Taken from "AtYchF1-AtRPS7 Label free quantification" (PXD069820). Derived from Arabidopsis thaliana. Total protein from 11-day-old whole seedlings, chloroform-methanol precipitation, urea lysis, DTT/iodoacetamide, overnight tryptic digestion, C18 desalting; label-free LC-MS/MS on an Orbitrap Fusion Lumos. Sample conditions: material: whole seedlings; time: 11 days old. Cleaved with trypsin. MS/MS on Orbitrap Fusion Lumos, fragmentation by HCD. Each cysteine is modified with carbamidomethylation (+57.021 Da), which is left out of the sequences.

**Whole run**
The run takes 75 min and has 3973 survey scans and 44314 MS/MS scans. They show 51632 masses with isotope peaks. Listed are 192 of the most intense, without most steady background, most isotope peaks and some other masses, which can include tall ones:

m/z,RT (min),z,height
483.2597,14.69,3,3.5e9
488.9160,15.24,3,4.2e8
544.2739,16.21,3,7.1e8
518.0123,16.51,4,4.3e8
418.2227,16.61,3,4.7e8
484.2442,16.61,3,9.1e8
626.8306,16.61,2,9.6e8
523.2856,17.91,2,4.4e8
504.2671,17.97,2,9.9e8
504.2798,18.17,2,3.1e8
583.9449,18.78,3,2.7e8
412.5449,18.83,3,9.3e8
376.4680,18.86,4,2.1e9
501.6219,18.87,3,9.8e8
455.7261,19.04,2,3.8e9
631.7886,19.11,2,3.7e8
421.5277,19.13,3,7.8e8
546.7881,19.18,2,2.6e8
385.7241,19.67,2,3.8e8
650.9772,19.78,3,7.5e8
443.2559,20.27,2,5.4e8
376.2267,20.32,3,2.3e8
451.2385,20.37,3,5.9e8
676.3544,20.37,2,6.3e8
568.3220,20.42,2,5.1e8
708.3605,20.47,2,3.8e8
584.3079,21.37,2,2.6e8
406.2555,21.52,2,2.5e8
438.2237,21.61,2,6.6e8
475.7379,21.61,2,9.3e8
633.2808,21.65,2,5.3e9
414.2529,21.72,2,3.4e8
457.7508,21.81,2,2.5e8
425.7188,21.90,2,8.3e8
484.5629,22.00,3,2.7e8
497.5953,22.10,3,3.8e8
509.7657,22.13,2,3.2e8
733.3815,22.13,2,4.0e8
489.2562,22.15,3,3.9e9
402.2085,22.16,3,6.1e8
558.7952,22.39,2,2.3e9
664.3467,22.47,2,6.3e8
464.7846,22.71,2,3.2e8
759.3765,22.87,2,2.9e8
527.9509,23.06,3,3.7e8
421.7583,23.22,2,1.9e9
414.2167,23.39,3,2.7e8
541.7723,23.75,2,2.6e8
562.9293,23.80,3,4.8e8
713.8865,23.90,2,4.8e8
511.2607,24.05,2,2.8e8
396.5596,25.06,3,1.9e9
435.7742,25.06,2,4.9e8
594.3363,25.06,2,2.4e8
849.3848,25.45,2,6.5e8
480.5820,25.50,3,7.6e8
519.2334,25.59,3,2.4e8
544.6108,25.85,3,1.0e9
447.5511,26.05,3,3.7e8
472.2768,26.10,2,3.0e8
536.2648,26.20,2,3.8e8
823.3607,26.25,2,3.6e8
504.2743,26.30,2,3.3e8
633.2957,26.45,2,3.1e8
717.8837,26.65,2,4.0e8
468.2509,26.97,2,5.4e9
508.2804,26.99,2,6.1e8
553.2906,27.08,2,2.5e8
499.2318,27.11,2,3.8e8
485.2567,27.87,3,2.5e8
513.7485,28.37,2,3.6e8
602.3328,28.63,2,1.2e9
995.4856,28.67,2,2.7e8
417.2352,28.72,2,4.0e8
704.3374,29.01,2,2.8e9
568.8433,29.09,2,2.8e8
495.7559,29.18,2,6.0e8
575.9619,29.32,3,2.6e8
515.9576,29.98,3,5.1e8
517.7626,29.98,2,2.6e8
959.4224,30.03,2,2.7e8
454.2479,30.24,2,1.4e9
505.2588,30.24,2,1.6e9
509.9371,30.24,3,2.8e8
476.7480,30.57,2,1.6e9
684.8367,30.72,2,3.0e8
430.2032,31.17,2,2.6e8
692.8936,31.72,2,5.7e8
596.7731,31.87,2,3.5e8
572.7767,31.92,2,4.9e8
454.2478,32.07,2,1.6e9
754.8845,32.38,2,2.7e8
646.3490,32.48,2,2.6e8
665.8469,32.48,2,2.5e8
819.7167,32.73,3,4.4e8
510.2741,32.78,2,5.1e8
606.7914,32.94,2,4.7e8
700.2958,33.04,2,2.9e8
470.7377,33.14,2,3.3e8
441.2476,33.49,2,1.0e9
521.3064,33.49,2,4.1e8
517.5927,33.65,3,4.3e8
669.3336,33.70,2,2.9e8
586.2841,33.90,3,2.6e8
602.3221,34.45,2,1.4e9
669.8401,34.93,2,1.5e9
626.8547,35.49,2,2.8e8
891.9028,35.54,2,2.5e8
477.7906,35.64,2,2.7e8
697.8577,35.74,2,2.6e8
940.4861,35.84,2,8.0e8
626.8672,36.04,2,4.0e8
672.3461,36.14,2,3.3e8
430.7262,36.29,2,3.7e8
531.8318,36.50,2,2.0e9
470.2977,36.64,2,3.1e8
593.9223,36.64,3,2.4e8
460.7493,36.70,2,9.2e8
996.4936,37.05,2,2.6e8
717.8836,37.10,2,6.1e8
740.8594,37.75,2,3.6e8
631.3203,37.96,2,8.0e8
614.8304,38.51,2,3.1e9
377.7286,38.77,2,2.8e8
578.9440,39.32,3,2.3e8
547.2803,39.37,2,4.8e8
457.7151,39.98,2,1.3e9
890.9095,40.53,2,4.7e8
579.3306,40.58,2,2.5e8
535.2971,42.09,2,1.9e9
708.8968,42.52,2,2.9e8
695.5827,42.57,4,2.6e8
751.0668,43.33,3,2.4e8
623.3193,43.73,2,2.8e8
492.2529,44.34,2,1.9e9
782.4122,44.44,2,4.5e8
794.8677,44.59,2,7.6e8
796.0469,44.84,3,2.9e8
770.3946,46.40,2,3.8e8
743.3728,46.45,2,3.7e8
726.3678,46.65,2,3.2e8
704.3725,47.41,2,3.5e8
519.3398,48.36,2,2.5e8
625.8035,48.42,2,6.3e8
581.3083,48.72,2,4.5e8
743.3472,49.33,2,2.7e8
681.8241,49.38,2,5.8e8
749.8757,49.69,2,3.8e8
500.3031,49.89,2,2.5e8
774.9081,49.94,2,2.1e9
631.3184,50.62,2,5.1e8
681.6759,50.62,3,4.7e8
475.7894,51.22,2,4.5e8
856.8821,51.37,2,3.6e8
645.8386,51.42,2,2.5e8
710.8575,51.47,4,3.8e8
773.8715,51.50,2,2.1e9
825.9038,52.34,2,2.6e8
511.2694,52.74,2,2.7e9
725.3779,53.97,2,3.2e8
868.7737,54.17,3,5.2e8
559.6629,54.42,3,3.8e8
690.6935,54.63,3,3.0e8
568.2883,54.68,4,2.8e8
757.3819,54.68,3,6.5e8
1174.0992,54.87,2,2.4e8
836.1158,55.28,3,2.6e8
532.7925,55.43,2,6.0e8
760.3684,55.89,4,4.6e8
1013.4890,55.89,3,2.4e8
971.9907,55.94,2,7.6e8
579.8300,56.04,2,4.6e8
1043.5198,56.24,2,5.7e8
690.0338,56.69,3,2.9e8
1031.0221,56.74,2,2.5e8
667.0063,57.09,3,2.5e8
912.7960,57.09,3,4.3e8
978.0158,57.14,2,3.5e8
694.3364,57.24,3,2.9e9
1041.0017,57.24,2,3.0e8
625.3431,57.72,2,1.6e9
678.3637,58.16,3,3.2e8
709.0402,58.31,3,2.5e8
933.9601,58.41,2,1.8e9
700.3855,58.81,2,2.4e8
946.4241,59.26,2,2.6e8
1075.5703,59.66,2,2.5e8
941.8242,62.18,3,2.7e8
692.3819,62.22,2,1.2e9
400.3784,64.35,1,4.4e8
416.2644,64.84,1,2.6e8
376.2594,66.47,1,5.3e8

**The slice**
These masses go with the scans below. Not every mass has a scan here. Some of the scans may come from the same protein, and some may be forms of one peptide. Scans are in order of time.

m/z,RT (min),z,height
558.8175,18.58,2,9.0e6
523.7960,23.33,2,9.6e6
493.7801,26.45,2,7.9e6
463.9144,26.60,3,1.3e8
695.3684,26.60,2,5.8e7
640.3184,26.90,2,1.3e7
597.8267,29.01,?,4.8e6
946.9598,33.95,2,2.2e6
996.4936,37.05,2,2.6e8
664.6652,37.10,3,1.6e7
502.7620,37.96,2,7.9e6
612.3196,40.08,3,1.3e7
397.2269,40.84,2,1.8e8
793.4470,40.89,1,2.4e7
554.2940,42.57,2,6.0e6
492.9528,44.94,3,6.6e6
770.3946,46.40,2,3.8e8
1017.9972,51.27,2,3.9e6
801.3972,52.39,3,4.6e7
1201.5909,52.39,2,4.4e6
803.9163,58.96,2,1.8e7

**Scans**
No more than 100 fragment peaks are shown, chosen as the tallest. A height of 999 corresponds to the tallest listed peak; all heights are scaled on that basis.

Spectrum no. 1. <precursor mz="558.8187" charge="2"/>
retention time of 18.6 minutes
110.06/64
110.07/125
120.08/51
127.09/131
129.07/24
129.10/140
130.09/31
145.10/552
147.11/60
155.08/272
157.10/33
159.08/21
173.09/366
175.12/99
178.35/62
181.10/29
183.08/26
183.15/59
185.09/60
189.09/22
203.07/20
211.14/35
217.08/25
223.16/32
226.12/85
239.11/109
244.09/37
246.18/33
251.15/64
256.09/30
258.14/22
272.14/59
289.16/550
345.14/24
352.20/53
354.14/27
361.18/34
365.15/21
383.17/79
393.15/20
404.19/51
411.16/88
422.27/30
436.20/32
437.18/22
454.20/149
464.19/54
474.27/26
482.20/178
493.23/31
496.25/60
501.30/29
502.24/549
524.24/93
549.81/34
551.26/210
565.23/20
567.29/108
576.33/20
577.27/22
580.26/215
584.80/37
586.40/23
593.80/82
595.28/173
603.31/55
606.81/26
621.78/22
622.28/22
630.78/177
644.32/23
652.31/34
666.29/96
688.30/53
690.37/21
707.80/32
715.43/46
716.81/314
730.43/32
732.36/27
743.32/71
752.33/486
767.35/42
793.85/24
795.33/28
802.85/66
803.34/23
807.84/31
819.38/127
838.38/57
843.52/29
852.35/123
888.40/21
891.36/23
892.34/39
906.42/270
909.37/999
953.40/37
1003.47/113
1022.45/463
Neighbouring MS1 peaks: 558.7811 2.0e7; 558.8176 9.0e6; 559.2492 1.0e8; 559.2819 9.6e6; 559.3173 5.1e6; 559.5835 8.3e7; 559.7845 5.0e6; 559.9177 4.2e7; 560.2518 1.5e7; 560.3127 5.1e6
Ranking:
1. DSAKEIINVK | 0.90
Fragment annotation:
129.10: y(1)-H2O
147.11: y(1)
715.43: y(6)
549.81: prec-H2O²⁺
246.18: y(2)
130.09: y(1)-NH3
256.09: b(3)-H2O
422.27: y(7)²⁺
843.52: y(7)
501.30: y(9)²⁺
586.40: y(5)
644.32: b(6)
203.07: b(2)

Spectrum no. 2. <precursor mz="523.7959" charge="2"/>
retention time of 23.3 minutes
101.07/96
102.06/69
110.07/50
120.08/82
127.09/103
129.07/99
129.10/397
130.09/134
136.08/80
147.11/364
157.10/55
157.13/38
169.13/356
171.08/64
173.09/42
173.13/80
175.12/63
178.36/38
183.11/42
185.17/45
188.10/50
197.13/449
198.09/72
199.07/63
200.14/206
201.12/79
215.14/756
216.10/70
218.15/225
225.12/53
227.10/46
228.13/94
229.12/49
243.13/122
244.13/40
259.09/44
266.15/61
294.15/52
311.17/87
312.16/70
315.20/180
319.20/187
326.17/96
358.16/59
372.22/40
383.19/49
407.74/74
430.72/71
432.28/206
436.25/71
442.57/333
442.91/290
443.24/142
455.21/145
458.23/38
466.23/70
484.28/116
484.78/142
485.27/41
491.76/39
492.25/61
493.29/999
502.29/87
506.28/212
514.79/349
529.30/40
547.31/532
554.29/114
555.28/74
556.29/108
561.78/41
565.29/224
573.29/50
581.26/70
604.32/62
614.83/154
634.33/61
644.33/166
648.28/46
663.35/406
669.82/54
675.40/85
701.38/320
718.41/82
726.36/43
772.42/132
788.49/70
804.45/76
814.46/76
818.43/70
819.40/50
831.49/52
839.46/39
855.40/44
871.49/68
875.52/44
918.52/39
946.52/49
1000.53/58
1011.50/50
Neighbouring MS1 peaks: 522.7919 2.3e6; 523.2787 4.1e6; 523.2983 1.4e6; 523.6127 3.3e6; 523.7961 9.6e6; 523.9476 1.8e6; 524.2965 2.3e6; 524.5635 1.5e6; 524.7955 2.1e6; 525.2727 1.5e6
Ranking:
1. QSLK[Carbamyl]DLTAK | 0.90
Fragment annotation:
547.31: y(5)
129.10: y(1)-H2O
147.11: y(1)
514.79: prec-H2O²⁺
701.38: y(6)-NH3
218.15: y(2)
432.28: y(4)
200.14: y(2)-H2O
319.20: y(3)
130.09: y(1)-NH3
101.07: a(1)
311.17: b(3)-H2O
718.41: y(6)
201.12: y(2)-NH3
407.74: y(7)-NH3²⁺
198.09: b(2)-H2O
216.10: b(2)
312.16: b(3)-NH3
199.07: b(2)-NH3
831.49: y(7)
188.10: a(2)
372.22: internal SLK[Carbamyl]
529.30: y(5)-H2O
918.52: y(8)

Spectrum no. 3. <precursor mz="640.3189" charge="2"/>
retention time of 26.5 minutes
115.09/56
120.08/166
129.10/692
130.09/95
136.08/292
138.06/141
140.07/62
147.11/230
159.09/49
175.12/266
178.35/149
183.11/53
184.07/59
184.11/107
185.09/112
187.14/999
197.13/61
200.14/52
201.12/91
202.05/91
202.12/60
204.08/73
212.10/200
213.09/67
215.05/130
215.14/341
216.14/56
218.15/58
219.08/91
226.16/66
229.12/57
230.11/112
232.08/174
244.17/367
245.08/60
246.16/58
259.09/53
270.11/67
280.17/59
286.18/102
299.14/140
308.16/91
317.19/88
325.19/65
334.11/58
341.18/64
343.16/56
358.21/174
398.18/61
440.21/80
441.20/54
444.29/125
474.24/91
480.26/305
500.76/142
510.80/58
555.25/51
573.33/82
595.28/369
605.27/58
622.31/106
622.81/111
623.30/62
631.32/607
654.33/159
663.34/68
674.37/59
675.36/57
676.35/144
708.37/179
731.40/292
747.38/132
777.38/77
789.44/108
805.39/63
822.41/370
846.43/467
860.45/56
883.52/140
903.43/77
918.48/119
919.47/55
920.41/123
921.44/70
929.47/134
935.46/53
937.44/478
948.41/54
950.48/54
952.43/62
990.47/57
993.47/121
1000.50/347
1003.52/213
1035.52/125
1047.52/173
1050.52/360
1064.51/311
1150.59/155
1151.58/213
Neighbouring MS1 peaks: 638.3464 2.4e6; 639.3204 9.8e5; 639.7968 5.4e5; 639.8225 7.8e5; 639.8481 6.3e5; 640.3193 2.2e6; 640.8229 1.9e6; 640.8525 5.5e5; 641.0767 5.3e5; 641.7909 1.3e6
Ranking:
1. QTIDNLDYAAR | 0.99
Fragment annotation:
631.32: prec-H2O²⁺
937.44: y(8)
822.41: y(7)
595.28: y(5)
1050.52: y(9)
480.26: y(4)
136.08: Y immonium
175.12: y(1)
1151.58: y(10)
212.10: b(2)-H2O
708.37: y(6)
920.41: y(8)-NH3
230.11: b(2)
317.19: y(3)
440.21: b(4)-H2O
213.09: b(2)-NH3
325.19: b(3)-H2O
805.39: y(7)-NH3
202.12: a(2)
246.16: y(2)
343.16: internal IDN
441.20: b(4)-NH3
555.25: b(5)-NH3

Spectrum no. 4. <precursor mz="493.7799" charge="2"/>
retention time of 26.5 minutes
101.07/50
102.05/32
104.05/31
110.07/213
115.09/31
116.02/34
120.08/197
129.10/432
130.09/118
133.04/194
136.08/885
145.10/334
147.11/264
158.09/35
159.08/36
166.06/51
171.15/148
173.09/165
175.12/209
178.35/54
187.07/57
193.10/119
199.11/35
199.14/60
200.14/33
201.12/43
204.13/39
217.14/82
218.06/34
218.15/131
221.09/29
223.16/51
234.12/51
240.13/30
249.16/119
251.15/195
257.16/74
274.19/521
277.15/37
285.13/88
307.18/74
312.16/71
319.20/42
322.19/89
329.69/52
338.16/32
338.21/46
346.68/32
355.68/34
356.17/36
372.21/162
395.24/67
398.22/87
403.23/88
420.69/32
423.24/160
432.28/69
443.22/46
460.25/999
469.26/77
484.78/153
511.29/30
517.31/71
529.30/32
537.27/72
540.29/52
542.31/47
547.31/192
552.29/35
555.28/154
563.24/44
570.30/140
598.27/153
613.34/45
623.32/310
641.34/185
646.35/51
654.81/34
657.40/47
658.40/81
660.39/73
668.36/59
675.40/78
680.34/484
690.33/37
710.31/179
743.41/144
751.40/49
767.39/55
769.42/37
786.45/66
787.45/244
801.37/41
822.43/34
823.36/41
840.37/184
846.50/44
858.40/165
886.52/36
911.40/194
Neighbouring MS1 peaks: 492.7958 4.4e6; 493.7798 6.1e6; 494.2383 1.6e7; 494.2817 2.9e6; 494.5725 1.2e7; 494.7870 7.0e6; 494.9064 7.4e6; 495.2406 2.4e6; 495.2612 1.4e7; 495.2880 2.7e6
Compared with scan 2, this peptide measures about 60.03 Da lighter. Shared peaks include that scan's y(1), y(2), y(3), y(4) and y(5).
Ranking:
1. [Gln->pyro-Glu]-QSLKDLTAK | 0.90
Fragment annotation:
129.10: y(1)-H2O
147.11: y(1)
547.31: y(5)
555.28: b(5)
484.78: prec-H2O²⁺
218.15: y(2)
130.09: y(1)-NH3
675.40: y(6)
537.27: b(5)-H2O
432.28: y(4)
668.36: b(6)
329.69: y(6)-NH3²⁺
101.07: Q immonium
751.40: b(7)-H2O
338.21: y(6)²⁺
201.12: y(2)-NH3
319.20: y(3)
822.43: b(8)-H2O
200.14: y(2)-H2O
529.30: y(5)-H2O
Looks chimeric with: TALHFACGYGEVR, 3+, precursor 494.24. Ions: b(2) 173.09, y(1) 175.12, y(2) 274.19, y(3) 403.23, b(4) 423.24, y(4) 460.25, b(5) 570.30, y(5) 623.32, b(6) 641.34, y(6) 680.34, b(7) 801.37, y(7) 840.37, b(8) 858.40, y(8) 911.40

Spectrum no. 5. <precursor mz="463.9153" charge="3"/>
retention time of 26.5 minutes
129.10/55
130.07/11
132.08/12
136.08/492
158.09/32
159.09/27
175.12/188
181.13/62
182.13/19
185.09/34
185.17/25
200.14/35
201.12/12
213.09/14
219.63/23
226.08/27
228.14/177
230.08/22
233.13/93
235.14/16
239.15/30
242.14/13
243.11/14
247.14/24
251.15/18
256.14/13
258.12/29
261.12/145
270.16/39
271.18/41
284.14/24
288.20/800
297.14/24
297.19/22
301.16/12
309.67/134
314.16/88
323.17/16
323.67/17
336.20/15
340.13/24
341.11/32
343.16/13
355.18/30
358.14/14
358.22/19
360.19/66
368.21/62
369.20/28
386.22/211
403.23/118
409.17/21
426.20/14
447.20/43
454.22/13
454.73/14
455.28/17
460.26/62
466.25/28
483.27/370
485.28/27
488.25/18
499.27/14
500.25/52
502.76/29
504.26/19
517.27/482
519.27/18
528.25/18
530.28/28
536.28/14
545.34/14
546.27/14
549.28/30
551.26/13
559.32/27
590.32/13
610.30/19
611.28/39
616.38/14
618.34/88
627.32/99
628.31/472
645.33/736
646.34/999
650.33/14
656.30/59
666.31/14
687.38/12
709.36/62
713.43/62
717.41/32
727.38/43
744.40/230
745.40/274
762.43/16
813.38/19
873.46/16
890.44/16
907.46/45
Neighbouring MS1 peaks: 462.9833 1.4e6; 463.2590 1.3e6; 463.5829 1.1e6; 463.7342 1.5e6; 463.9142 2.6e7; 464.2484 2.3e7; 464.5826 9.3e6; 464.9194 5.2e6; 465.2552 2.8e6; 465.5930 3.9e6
Ranking:
1. KAWPYVQNDLR | 0.99
Fragment annotation:
646.34: b(5)
288.20: y(2)
645.33: y(5)
136.08: Y immonium
517.27: y(4)
628.31: y(5)-NH3
483.27: b(4)
745.40: b(6)
744.40: y(6)
386.22: b(3)
175.12: y(1)
261.12: internal PY
403.23: y(3)
627.32: y(5)-H2O
233.13: internal PY-CO
314.16: y(5)-H2O²⁺
618.34: a(5)
360.19: internal PYV
368.21: b(3)-H2O
500.25: y(4)-NH3
907.46: y(7)
447.20: internal WPY
271.18: y(2)-NH3
200.14: b(2)
158.09: y(1)-NH3
717.41: a(6)
355.18: internal AWP
502.76: y(8)²⁺
258.12: internal AW
369.20: b(3)-NH3
159.09: W immonium
284.14: internal WP
230.08: internal ND
358.22: a(3)
182.13: b(2)-H2O
488.25: internal PYVQ
323.67: b(5)²⁺
455.28: a(4)
890.44: y(7)-NH3
873.46: b(7)
323.17: y(5)²⁺
243.11: internal QN
546.27: internal WPYV
358.14: internal QND
499.27: y(4)-H2O
343.16: internal NDL
256.14: internal WP-CO
242.14: b(4)²⁺

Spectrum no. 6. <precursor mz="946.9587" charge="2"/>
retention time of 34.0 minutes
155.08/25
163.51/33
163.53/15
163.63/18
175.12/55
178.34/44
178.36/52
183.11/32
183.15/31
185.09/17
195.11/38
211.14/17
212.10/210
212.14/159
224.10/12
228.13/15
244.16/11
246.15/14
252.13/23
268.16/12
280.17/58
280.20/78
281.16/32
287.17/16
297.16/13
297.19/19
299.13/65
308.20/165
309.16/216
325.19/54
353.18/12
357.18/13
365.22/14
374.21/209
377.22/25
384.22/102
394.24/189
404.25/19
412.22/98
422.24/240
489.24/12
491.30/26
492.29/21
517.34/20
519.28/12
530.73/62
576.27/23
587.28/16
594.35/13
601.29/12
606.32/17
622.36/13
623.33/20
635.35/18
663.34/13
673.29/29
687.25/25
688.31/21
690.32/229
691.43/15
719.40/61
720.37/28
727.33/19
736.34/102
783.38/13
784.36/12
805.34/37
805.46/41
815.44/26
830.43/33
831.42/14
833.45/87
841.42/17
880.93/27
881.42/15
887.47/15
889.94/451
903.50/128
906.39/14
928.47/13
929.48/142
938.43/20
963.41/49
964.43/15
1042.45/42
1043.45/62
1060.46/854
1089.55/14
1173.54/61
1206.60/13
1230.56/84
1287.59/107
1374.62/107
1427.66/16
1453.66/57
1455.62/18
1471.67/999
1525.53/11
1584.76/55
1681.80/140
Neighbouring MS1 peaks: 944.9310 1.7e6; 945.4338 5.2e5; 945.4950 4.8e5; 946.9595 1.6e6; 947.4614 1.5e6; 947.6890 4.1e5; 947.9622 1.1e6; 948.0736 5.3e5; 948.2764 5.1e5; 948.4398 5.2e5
Ranking:
1. GGPPLPSGGLPGTDNSDQAR | 0.99
Fragment annotation:
1471.67: y(15)
1060.46: y(10)
889.94: y(18)²⁺
422.24: b(5)
690.32: y(6)
309.16: b(4)
212.10: b(3)
374.21: y(3)
394.24: a(5)
308.20: internal PPL
1681.80: y(17)
1287.59: y(13)
1374.62: y(14)
736.34: y(15)²⁺
412.22: internal PSGGL
833.45: b(10)
1230.56: y(12)
299.13: internal PSGG
530.73: y(10)²⁺
1173.54: y(11)
1453.66: y(15)-H2O
1584.76: y(16)
175.12: y(1)
325.19: internal GGLP
963.41: y(9)
1042.45: y(10)-H2O
805.46: a(10)
195.11: internal PP
805.34: y(7)
281.16: a(4)
183.15: internal PL-CO
673.29: y(6)-NH3
880.93: y(18)-H2O²⁺
815.44: b(10)-H2O
155.08: internal GP
252.13: internal GPP
576.27: y(5)
727.33: y(15)-H2O²⁺
606.32: b(7)
211.14: internal PL
185.09: internal PS
587.28: y(11)²⁺
228.13: internal GGL
881.42: y(18)-NH3²⁺
906.39: y(8)
365.22: internal GPPL
246.15: y(2)
357.18: y(3)-NH3
663.34: b(8)
489.24: y(4)

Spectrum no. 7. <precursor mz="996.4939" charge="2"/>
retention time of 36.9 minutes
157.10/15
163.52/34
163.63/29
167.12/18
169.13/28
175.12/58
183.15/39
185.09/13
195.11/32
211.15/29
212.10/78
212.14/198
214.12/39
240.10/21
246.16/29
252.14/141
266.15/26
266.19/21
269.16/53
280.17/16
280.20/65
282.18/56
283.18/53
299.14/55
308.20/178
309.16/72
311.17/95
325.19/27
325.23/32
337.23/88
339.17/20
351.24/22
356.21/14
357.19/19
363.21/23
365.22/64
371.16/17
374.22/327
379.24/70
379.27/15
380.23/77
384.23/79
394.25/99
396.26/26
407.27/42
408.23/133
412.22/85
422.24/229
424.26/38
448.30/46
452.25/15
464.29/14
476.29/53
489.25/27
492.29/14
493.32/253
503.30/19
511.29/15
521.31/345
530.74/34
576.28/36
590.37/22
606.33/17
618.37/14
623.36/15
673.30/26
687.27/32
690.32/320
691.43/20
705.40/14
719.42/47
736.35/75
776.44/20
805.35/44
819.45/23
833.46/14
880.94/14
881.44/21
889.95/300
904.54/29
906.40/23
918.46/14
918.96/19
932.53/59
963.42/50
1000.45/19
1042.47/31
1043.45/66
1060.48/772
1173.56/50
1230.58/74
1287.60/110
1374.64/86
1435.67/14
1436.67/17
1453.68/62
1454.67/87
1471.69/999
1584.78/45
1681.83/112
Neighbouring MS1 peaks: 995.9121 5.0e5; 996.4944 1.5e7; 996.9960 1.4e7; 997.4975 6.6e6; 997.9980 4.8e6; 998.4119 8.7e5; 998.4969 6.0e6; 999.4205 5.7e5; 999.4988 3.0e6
Relative to scan 6, this peptide measures about 99.07 Da heavier. The peaks in common include scan 6's y(12), y(13), y(14), y(15), y(15)²⁺, y(16), y(17) and y(18)²⁺. Moved by the same mass: scan 6's b(3) to 311.17 (b(4) here), b(4) to 408.23 (b(5) here), b(5) to 521.31 (b(6) here), b(7) to 705.40 (b(8) here), b(10) to 932.53 (b(11) here).
Ranking:
1. VGGPPLPSGGLPGTDNSDQAR | 0.99
Fragment annotation:
1471.69: y(15)
1060.48: y(10)
521.31: b(6)
374.22: y(3)
690.32: y(6)
889.95: y(18)²⁺
493.32: a(6)
308.20: internal PPL
252.14: internal GPP
408.23: b(5)
1681.83: y(17)
1287.60: y(13)
311.17: b(4)
1454.67: y(15)-NH3
1374.64: y(14)
412.22: internal PSGGL
212.10: internal GGP
380.23: a(5)
736.35: y(15)²⁺
1230.58: y(12)
309.16: internal GGPP
1043.45: y(10)-NH3
365.22: internal GPPL
1453.68: y(15)-H2O
932.53: b(11)
175.12: y(1)
299.14: internal PSGG
283.18: a(4)
1173.56: y(11)
963.42: y(9)
1584.78: y(16)
805.35: y(7)
183.15: internal PL-CO
214.12: b(3)
576.28: y(5)
530.74: y(10)²⁺
195.11: internal PP
1042.47: y(10)-H2O
904.54: a(11)
211.15: internal PL
246.16: y(2)
489.25: y(4)
325.19: internal GGLP
673.30: y(6)-NH3
819.45: b(10)
906.40: y(8)
590.37: a(7)
881.44: y(18)-H2O²⁺ 13C
503.30: b(6)-H2O
357.19: y(3)-NH3
918.96: y(19)²⁺ 13C
167.12: internal PP-CO
371.16: internal PGTD
452.25: internal PLPSG
157.10: b(2)
618.37: b(7)
492.29: internal PPLPS
918.46: y(19)²⁺
356.21: y(3)-H2O
880.94: y(18)-H2O²⁺
705.40: b(8)
185.09: internal PS

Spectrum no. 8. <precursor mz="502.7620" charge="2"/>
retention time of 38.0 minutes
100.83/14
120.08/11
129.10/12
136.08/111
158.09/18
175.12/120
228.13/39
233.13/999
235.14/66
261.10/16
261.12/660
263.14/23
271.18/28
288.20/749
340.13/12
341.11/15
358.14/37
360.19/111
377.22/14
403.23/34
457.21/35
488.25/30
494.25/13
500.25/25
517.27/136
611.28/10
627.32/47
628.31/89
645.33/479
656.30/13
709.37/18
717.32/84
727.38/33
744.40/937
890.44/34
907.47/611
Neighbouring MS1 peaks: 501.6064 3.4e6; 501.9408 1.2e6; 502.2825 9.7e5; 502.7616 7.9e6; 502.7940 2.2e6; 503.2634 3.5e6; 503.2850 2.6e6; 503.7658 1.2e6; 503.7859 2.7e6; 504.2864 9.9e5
Relative to scan 5, this peptide measures about 385.21 Da lighter. The peaks in common include that scan's y(1), y(2), y(3), y(4), y(5), y(6) and y(7). Moved by the same mass: scan 5's b(5) to 261.12 (b(2) here), b(6) to 360.19 (b(3) here), b(7) to 488.25 (b(4) here).
Ranking:
1. PYVQNDLR | 0.99
Fragment annotation:
233.13: a(2)
744.40: y(6)
288.20: y(2)
261.12: b(2)
907.47: y(7)
645.33: y(5)
517.27: y(4)
175.12: y(1)
360.19: b(3)
136.08: Y immonium
628.31: y(5)-NH3
717.32: b(6)
235.14: internal YV-CO
627.32: y(5)-H2O
228.13: internal VQ
358.14: internal QND
457.21: internal VQND
890.44: y(7)-NH3
403.23: y(3)
727.38: y(6)-NH3
488.25: b(4)
271.18: y(2)-NH3
500.25: y(4)-NH3
263.14: internal YV
158.09: y(1)-NH3
494.25: prec-NH3²⁺

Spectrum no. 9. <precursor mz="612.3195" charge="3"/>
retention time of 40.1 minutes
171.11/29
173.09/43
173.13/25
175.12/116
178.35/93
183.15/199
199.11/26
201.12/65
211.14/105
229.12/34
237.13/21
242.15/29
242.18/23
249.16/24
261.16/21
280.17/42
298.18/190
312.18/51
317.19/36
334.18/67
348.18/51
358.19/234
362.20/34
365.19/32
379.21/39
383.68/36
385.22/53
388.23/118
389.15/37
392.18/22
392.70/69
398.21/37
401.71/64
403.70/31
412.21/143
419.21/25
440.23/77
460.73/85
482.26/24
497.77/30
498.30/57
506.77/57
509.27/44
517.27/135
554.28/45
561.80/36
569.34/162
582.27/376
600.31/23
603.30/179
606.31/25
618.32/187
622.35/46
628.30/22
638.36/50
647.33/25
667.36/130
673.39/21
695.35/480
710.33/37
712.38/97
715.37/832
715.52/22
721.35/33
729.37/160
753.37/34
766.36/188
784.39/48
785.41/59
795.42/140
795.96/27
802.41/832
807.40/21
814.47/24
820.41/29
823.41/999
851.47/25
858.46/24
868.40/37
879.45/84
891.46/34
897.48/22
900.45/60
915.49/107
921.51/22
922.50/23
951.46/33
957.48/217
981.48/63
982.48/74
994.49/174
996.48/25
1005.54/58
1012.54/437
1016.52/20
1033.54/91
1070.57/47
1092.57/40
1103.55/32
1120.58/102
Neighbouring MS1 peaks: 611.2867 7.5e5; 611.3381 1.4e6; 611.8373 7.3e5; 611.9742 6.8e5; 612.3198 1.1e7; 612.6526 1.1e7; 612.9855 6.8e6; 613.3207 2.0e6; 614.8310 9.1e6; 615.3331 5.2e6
Ranking:
1. DRFYIQPLSPTEAAAR | 0.99
Fragment annotation:
823.41: b(6)
802.41: y(8)
715.37: y(7)
695.35: b(5)
1012.54: y(10)
582.27: b(4)
358.19: y(7)²⁺
183.15: internal PL-CO
298.18: internal PLS
618.32: y(6)
412.21: b(6)²⁺
795.42: a(6)
517.27: y(5)
667.36: a(5)
388.23: y(4)
175.12: y(1)
915.49: y(9)
211.14: internal PL
1120.58: b(9)
1033.54: b(8)
460.73: b(7)²⁺
392.70: y(8)-H2O²⁺
201.12: internal LS
401.71: y(8)²⁺
506.77: y(10)²⁺
348.18: b(5)²⁺
784.39: y(8)-H2O
554.28: a(4)
280.17: internal PLS-H2O
317.19: y(3)
561.80: y(11)-H2O²⁺
1103.55: b(9)-NH3
403.70: b(6)-NH3²⁺
497.77: y(10)-H2O²⁺
242.15: internal IQ
171.11: internal PT-CO
199.11: internal PT
419.21: b(3)
173.13: internal LS-CO
606.31: prec-H2O³⁺
600.31: y(6)-H2O
897.48: y(9)-H2O
1016.52: b(8)-NH3
Looks chimeric with: VHAAPGGGSSLDYLFTGGK, 3+, precursor 611.97. Ions: b(2) 237.13, y(3) 261.16, y(4) 362.20, b(4) 379.21, y(5) 509.27, y(6) 622.35, y(8) 900.45

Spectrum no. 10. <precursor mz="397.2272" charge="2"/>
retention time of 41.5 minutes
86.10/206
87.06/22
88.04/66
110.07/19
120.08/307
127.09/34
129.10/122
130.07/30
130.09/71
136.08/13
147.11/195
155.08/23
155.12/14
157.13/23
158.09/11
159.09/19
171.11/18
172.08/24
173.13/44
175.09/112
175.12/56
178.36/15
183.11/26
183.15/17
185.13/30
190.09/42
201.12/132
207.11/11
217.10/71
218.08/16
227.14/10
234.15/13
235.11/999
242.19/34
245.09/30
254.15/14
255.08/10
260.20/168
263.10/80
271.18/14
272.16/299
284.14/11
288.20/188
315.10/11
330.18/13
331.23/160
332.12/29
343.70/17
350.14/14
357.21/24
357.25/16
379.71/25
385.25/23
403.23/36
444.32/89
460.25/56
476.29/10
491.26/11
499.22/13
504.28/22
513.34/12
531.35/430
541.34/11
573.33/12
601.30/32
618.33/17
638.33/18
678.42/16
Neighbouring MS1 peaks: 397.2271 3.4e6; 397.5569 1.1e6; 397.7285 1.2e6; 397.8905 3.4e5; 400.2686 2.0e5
Ranking:
1. DFSLALK | 0.99
Fragment annotation:
235.11: a(2)
531.35: y(5)
120.08: F immonium
272.16: internal SLA
86.10: L/I immonium
147.11: y(1)
260.20: y(2)
331.23: y(3)
201.12: internal SL
129.10: y(1)-H2O
444.32: y(4)
263.10: b(2)
130.09: y(1)-NH3
88.04: a(1)
173.13: internal SL-CO
242.19: y(2)-H2O
185.13: internal LA
245.09: b(2)-H2O
332.12: b(3)-H2O
183.11: internal SL-H2O
157.13: internal LA-CO
385.25: internal SLAL
678.42: y(6)
254.15: internal SLA-H2O
350.14: b(3)
513.34: y(5)-H2O

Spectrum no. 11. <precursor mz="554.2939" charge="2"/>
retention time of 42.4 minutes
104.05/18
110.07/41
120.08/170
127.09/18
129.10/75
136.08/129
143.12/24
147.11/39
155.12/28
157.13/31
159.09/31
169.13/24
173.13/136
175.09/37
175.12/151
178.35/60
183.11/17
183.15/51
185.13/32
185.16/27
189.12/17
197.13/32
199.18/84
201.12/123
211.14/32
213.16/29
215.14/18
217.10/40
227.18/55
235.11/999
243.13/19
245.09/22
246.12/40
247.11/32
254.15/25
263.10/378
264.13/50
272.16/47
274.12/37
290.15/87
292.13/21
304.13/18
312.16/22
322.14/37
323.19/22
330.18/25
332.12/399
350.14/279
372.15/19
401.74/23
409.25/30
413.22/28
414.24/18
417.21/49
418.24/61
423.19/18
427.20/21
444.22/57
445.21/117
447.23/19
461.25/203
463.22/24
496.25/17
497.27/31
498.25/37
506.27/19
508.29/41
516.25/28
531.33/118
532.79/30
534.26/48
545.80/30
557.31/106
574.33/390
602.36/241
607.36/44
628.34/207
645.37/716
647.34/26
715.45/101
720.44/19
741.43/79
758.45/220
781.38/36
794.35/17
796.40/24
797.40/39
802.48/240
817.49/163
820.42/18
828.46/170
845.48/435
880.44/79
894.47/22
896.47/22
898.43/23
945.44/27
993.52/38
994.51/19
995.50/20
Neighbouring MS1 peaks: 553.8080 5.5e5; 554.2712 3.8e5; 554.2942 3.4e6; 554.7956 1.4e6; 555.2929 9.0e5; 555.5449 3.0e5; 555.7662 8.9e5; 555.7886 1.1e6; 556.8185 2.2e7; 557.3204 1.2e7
Against scan 10, this peptide measures about 314.13 Da heavier. Shared peaks include scan 10's b(2) and b(3). Moved by the same mass: scan 10's y(1) to 461.25 (y(3) here), y(2) to 574.33 (y(4) here), y(3) to 645.37 (y(5) here), y(4) to 758.45 (y(6) here), y(5) to 845.48 (y(7) here).
Ranking:
1. DFSLALK[Carbamyl]DR | 0.90
Fragment annotation:
235.11: a(2)
645.37: y(5)
845.48: y(7)
332.12: b(3)-H2O
574.33: y(4)
263.10: b(2)
350.14: b(3)
758.45: y(6)
628.34: y(5)-NH3
461.25: y(3)
828.46: y(7)-NH3
120.08: F immonium
175.12: y(1)
173.13: internal SL-CO
201.12: internal SL
445.21: b(4)-H2O
557.31: y(4)-NH3
290.15: y(2)
741.43: y(6)-NH3
444.22: y(3)-NH3
534.26: b(5)
272.16: internal SLA
322.14: a(3)
185.13: internal LA
157.13: internal LA-CO
516.25: b(5)-H2O
647.34: b(6)
254.15: internal SLA-H2O
463.22: b(4)
245.09: b(2)-H2O
323.19: y(5)²⁺
506.27: a(5)
414.24: y(7)-H2O²⁺
183.11: internal SL-H2O

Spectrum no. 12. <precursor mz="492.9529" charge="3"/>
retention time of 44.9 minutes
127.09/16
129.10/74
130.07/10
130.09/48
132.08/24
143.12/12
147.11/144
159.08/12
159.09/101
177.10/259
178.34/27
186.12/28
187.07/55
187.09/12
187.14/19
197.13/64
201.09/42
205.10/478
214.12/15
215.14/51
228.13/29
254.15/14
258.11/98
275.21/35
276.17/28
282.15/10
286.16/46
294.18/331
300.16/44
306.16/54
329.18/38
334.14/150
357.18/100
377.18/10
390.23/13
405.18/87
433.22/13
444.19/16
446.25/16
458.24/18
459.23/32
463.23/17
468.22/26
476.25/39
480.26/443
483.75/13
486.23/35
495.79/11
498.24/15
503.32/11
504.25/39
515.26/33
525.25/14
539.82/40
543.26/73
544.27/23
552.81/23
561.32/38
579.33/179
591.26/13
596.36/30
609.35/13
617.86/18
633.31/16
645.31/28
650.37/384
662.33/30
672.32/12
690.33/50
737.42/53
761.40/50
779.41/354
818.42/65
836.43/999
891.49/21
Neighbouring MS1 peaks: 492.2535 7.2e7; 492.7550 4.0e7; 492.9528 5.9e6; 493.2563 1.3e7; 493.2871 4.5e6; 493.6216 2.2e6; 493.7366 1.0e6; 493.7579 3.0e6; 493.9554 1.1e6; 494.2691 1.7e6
Ranking:
1. EIINVK[Carbamyl]SFIDKK | 0.20
2. [Carbamyl]-EIINVKSFIDKK | 0.15
Fragment annotation, assuming the first:
147.11: y(1)
129.10: y(1)-H2O
737.42: y(6)
215.14: a(2)
130.09: y(1)-NH3
561.32: y(9)²⁺
275.21: y(2)
552.81: y(9)-NH3²⁺
891.49: y(7)-NH3
617.86: y(10)²⁺
446.25: y(7)-NH3²⁺
609.35: y(10)-NH3²⁺
390.23: y(3)
503.32: y(4)
495.79: y(8)-NH3²⁺

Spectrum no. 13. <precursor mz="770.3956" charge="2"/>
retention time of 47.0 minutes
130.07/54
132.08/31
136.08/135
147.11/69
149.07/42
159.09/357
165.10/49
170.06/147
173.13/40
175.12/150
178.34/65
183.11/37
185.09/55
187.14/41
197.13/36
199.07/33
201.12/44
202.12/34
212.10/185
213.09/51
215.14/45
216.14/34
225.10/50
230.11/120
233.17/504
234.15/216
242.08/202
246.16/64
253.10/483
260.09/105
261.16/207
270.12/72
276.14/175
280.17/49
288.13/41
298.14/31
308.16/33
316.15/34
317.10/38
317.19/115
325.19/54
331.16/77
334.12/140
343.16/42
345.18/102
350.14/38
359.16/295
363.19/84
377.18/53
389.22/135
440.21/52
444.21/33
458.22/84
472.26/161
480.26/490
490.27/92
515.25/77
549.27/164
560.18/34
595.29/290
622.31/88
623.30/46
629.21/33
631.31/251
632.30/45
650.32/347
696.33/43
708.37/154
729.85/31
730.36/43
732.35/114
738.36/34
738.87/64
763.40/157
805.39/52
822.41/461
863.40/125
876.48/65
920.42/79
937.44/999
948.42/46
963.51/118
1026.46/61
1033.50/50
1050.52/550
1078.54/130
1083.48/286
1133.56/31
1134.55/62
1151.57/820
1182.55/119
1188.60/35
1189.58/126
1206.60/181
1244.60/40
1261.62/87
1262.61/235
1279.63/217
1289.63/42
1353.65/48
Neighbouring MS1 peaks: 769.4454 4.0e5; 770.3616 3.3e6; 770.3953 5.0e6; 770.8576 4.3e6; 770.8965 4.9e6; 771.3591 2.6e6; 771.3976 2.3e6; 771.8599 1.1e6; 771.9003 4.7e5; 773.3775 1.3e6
Relative to scan 3, the neutral mass is about 260.15 Da heavier. Shared peaks include that scan's y(3), y(4), y(5), y(6), y(7), y(8), y(9) and y(10). Moved by the same mass: that scan's b(2) to 490.27 (b(4) here).
Ranking:
1. LFQTIDNLDYAAR | 0.99
Fragment annotation:
937.44: y(8)
1151.57: y(10)
1050.52: y(9)
233.17: a(2)
480.26: y(4)
822.41: y(7)
595.29: y(5)
631.31: y(11)-H2O²⁺
1262.61: y(11)-NH3
1279.63: y(11)
261.16: b(2)
212.10: internal QT-H2O
276.14: internal FQ
472.26: b(4)-H2O
708.37: y(6)
175.12: y(1)
389.22: b(3)
136.08: Y immonium
230.11: internal QT
317.19: y(3)
490.27: b(4)
1261.62: y(11)-H2O
458.22: internal QTID
920.42: y(8)-NH3
246.16: y(2)
1134.55: y(10)-NH3
377.18: internal FQT
805.39: y(7)-NH3
1033.50: y(9)-NH3
215.14: internal TI
343.16: internal IDN
187.14: internal TI-CO
350.14: internal DYA
197.13: internal TI-H2O
202.12: internal QT-CO
444.21: internal TIDN
1133.56: y(10)-H2O
Looks chimeric with: WM[Oxidation]QDSLITWESK, 2+, precursor 770.36. Ions: y(1) 147.11, y(2) 234.15, b(2) 334.12, y(3) 363.19, y(4) 549.27, y(5) 650.32, y(6) 763.40, y(7) 876.48, y(8) 963.51, y(9) 1078.54, y(10) 1206.60

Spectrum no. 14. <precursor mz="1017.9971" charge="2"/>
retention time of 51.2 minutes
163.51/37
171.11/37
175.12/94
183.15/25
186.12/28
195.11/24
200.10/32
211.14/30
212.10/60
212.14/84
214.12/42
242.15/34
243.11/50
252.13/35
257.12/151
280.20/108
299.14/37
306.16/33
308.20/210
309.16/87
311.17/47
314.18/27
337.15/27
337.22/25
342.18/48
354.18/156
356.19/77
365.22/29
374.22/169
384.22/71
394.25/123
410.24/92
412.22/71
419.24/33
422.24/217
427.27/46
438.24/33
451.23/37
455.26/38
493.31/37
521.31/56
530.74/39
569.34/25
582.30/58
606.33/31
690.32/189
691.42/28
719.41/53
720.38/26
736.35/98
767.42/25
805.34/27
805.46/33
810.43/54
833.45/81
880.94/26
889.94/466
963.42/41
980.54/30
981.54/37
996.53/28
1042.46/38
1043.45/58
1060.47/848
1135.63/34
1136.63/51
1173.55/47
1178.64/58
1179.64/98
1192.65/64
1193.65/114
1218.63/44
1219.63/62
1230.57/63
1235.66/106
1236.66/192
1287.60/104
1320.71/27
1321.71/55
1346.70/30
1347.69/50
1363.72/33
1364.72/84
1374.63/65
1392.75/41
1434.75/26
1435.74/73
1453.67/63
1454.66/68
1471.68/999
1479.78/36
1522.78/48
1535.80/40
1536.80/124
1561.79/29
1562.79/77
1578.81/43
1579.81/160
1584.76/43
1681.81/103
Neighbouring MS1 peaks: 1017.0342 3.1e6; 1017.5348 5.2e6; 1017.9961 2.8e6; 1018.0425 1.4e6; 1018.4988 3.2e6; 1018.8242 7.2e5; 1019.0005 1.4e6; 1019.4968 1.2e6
Against scan 7, the neutral mass is about 43.01 Da heavier. Recurring here: scan 7's y(12), y(13), y(14), y(15), y(15)²⁺, y(16), y(17) and y(18)²⁺. Moved by the same mass: that scan's b(2) to 200.10, b(3) to 257.12, b(4) to 354.18, b(5) to 451.23.
Ranking:
1. [Carbamyl]-VGGPPLPSGGLPGTDNSDQAR | 0.90
Fragment annotation:
1471.68: y(15)
1060.47: y(10)
889.94: y(18)²⁺
308.20: internal PPL
690.32: y(6)
374.22: y(3)
354.18: b(4)
257.12: b(3)
1287.60: y(13)
1681.81: y(17)
736.35: y(15)²⁺
175.12: y(1)
309.16: internal GGPP
412.22: internal PSGGL
1454.66: y(15)-NH3
1374.63: y(14)
1453.67: y(15)-H2O
1230.57: y(12)
212.10: internal GGP
1043.45: y(10)-NH3
1173.55: y(11)
1584.76: y(16)
963.42: y(9)
530.74: y(10)²⁺
1042.46: y(10)-H2O
451.23: b(5)
171.11: internal GL
299.14: internal PSGG
252.13: internal GPP
200.10: b(2)
211.14: internal PL
365.22: internal GPPL
805.34: y(7)
880.94: y(18)-H2O²⁺
183.15: internal PL-CO
195.11: internal PP

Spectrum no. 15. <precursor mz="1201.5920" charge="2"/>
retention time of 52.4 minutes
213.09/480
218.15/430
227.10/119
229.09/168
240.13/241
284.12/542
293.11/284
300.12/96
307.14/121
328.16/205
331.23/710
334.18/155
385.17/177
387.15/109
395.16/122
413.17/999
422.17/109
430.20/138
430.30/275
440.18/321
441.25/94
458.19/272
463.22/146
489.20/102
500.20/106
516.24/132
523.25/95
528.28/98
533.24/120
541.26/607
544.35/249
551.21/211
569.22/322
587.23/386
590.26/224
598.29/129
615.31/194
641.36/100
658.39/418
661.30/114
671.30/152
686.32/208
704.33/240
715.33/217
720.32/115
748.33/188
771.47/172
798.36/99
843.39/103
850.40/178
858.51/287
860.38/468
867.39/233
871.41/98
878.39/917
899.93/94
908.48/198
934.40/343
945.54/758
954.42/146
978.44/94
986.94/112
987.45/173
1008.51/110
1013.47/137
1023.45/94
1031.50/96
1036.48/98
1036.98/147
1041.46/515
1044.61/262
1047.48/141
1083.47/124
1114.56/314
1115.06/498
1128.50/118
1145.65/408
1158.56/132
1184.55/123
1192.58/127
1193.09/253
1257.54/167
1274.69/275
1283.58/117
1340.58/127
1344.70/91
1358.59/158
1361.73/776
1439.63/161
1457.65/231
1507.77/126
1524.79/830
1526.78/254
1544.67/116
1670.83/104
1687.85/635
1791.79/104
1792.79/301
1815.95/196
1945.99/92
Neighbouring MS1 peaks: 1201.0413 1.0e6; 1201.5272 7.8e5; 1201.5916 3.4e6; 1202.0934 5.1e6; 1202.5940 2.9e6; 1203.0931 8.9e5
Ranking:
1. SSPDAEKYYSETVSSLNNVLAK | 0.99
Fragment annotation:
413.17: internal PDAE
878.39: b(8)
1524.79: y(14)
1361.73: y(13)
945.54: y(9)
331.23: y(3)
1687.85: y(15)
541.26: internal PDAEK
284.12: internal PDA
1041.46: b(9)
1115.06: y(20)²⁺ 13C
213.09: internal PD
860.38: b(8)-H2O
218.15: y(2)
658.39: y(6)
1145.65: y(11)
587.23: b(6)
569.22: b(6)-H2O
440.18: b(5)-H2O
1114.56: y(20)²⁺
858.51: y(8)
430.30: y(4)
1274.69: y(12)
458.19: b(5)
1044.61: y(10)
1193.09: prec-NH3²⁺
544.35: y(5)
704.33: internal PDAEKY
1457.65: b(13)
715.33: b(7)
328.16: internal NNV
908.48: y(16)²⁺
1815.95: y(16)
850.40: a(8)
987.45: b(18)²⁺ 13C
771.47: y(7)
229.09: internal NN
1257.54: b(11)
1439.63: b(13)-H2O
1358.59: b(12)
1036.98: b(19)²⁺ 13C
430.20: a(5)
1340.58: b(12)-H2O
1192.58: prec-H2O²⁺
1507.77: y(14)-NH3
1128.50: b(10)
1544.67: b(14)
720.32: b(13)-H2O²⁺
986.94: b(18)²⁺
1008.51: y(18)²⁺
387.15: b(4)
1670.83: y(15)-NH3
641.36: y(6)-NH3
1036.48: b(19)²⁺
300.12: internal SPD
1023.45: b(9)-H2O
441.25: internal LNNV
1344.70: y(13)-NH3

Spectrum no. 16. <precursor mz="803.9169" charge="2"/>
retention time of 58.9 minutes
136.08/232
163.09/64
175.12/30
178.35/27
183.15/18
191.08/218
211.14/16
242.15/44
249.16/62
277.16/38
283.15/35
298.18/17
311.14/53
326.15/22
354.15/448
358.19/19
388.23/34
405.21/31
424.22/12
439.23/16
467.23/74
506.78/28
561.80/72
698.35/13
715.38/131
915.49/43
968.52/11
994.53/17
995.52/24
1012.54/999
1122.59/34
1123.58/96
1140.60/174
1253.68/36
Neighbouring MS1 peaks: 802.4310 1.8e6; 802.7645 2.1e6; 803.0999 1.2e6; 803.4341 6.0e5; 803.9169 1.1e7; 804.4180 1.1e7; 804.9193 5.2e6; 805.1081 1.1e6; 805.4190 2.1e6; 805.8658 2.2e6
Against scan 9, this peptide measures about 228.12 Da lighter. The peaks in common include scan 9's y(1), y(4), y(7), y(7)²⁺, y(9), y(10) and y(10)²⁺. Moved by the same mass: scan 9's b(3) to 191.08 (b(1) here), b(4) to 354.15 (b(2) here), b(5) to 467.23 (b(3) here).
Ranking:
1. [Carbamyl]-FYIQPLSPTEAAAR | 0.90
Fragment annotation:
1012.54: y(10)
354.15: b(2)
136.08: Y immonium
191.08: b(1)
1140.60: y(11)
715.38: y(7)
1123.58: y(11)-NH3
467.23: b(3)
561.80: y(11)-H2O²⁺
163.09: a(1)
249.16: internal YI-CO
242.15: internal IQ
915.49: y(9)
277.16: internal YI
1253.68: y(12)
1122.59: y(11)-H2O
388.23: y(4)
405.21: internal YIQ
175.12: y(1)
506.78: y(10)²⁺
995.52: y(10)-NH3
326.15: a(2)
358.19: y(7)²⁺
183.15: internal PL-CO
298.18: internal PLS
994.53: y(10)-H2O
439.23: a(3)
211.14: internal PL
698.35: y(7)-NH3

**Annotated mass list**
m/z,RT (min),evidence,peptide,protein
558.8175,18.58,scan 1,DSAKEIINVK,PSBQ2
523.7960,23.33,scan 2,QSLK[Carbamyl]DLTAK,PSBQ2
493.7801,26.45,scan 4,[Gln->pyro-Glu]-QSLKDLTAK,PSBQ2
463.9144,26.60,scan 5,KAWPYVQNDLR,PSBQ2 (or a close relative)
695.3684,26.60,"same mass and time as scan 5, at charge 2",KAWPYVQNDLR,PSBQ2 (or a close relative)
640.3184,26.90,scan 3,QTIDNLDYAAR,PSBQ2
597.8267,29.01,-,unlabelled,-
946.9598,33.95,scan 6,GGPPLPSGGLPGTDNSDQAR,PSBQ2
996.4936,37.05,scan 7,VGGPPLPSGGLPGTDNSDQAR,PSBQ2
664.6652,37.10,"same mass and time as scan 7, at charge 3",VGGPPLPSGGLPGTDNSDQAR,PSBQ2
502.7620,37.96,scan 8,PYVQNDLR,PSBQ2 (or a close relative)
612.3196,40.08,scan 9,DRFYIQPLSPTEAAAR,PSBQ2
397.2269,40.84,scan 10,DFSLALK,PSBQ2
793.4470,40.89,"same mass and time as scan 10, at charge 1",DFSLALK,PSBQ2
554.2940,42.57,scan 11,DFSLALK[Carbamyl]DR,PSBQ2
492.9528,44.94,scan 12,EIINVK[Carbamyl]SFIDKK (only a guess),"PSBQ2, if the peptide is right"
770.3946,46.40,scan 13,LFQTIDNLDYAAR,PSBQ2
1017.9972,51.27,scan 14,[Carbamyl]-VGGPPLPSGGLPGTDNSDQAR,PSBQ2
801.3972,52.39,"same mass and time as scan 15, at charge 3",SSPDAEKYYSETVSSLNNVLAK,PSBQ2
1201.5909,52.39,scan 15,SSPDAEKYYSETVSSLNNVLAK,PSBQ2
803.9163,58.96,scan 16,[Carbamyl]-FYIQPLSPTEAAAR,PSBQ2

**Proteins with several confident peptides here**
- Scans 1, 2, 3, 4, 5, 6, 7, 8, 9, 10, 11, 13, 14, 15 and 16: 13 peptides of Oxygen-evolving enhancer protein 3-2, chloroplastic (PSBQ2, Q41932). These scans cover residues 89-132, 135-144, 150-160, 183-204 and 207-228 of its 230 residues. 2 of the peptides could also come from a close relative. Scan 12 may belong here too.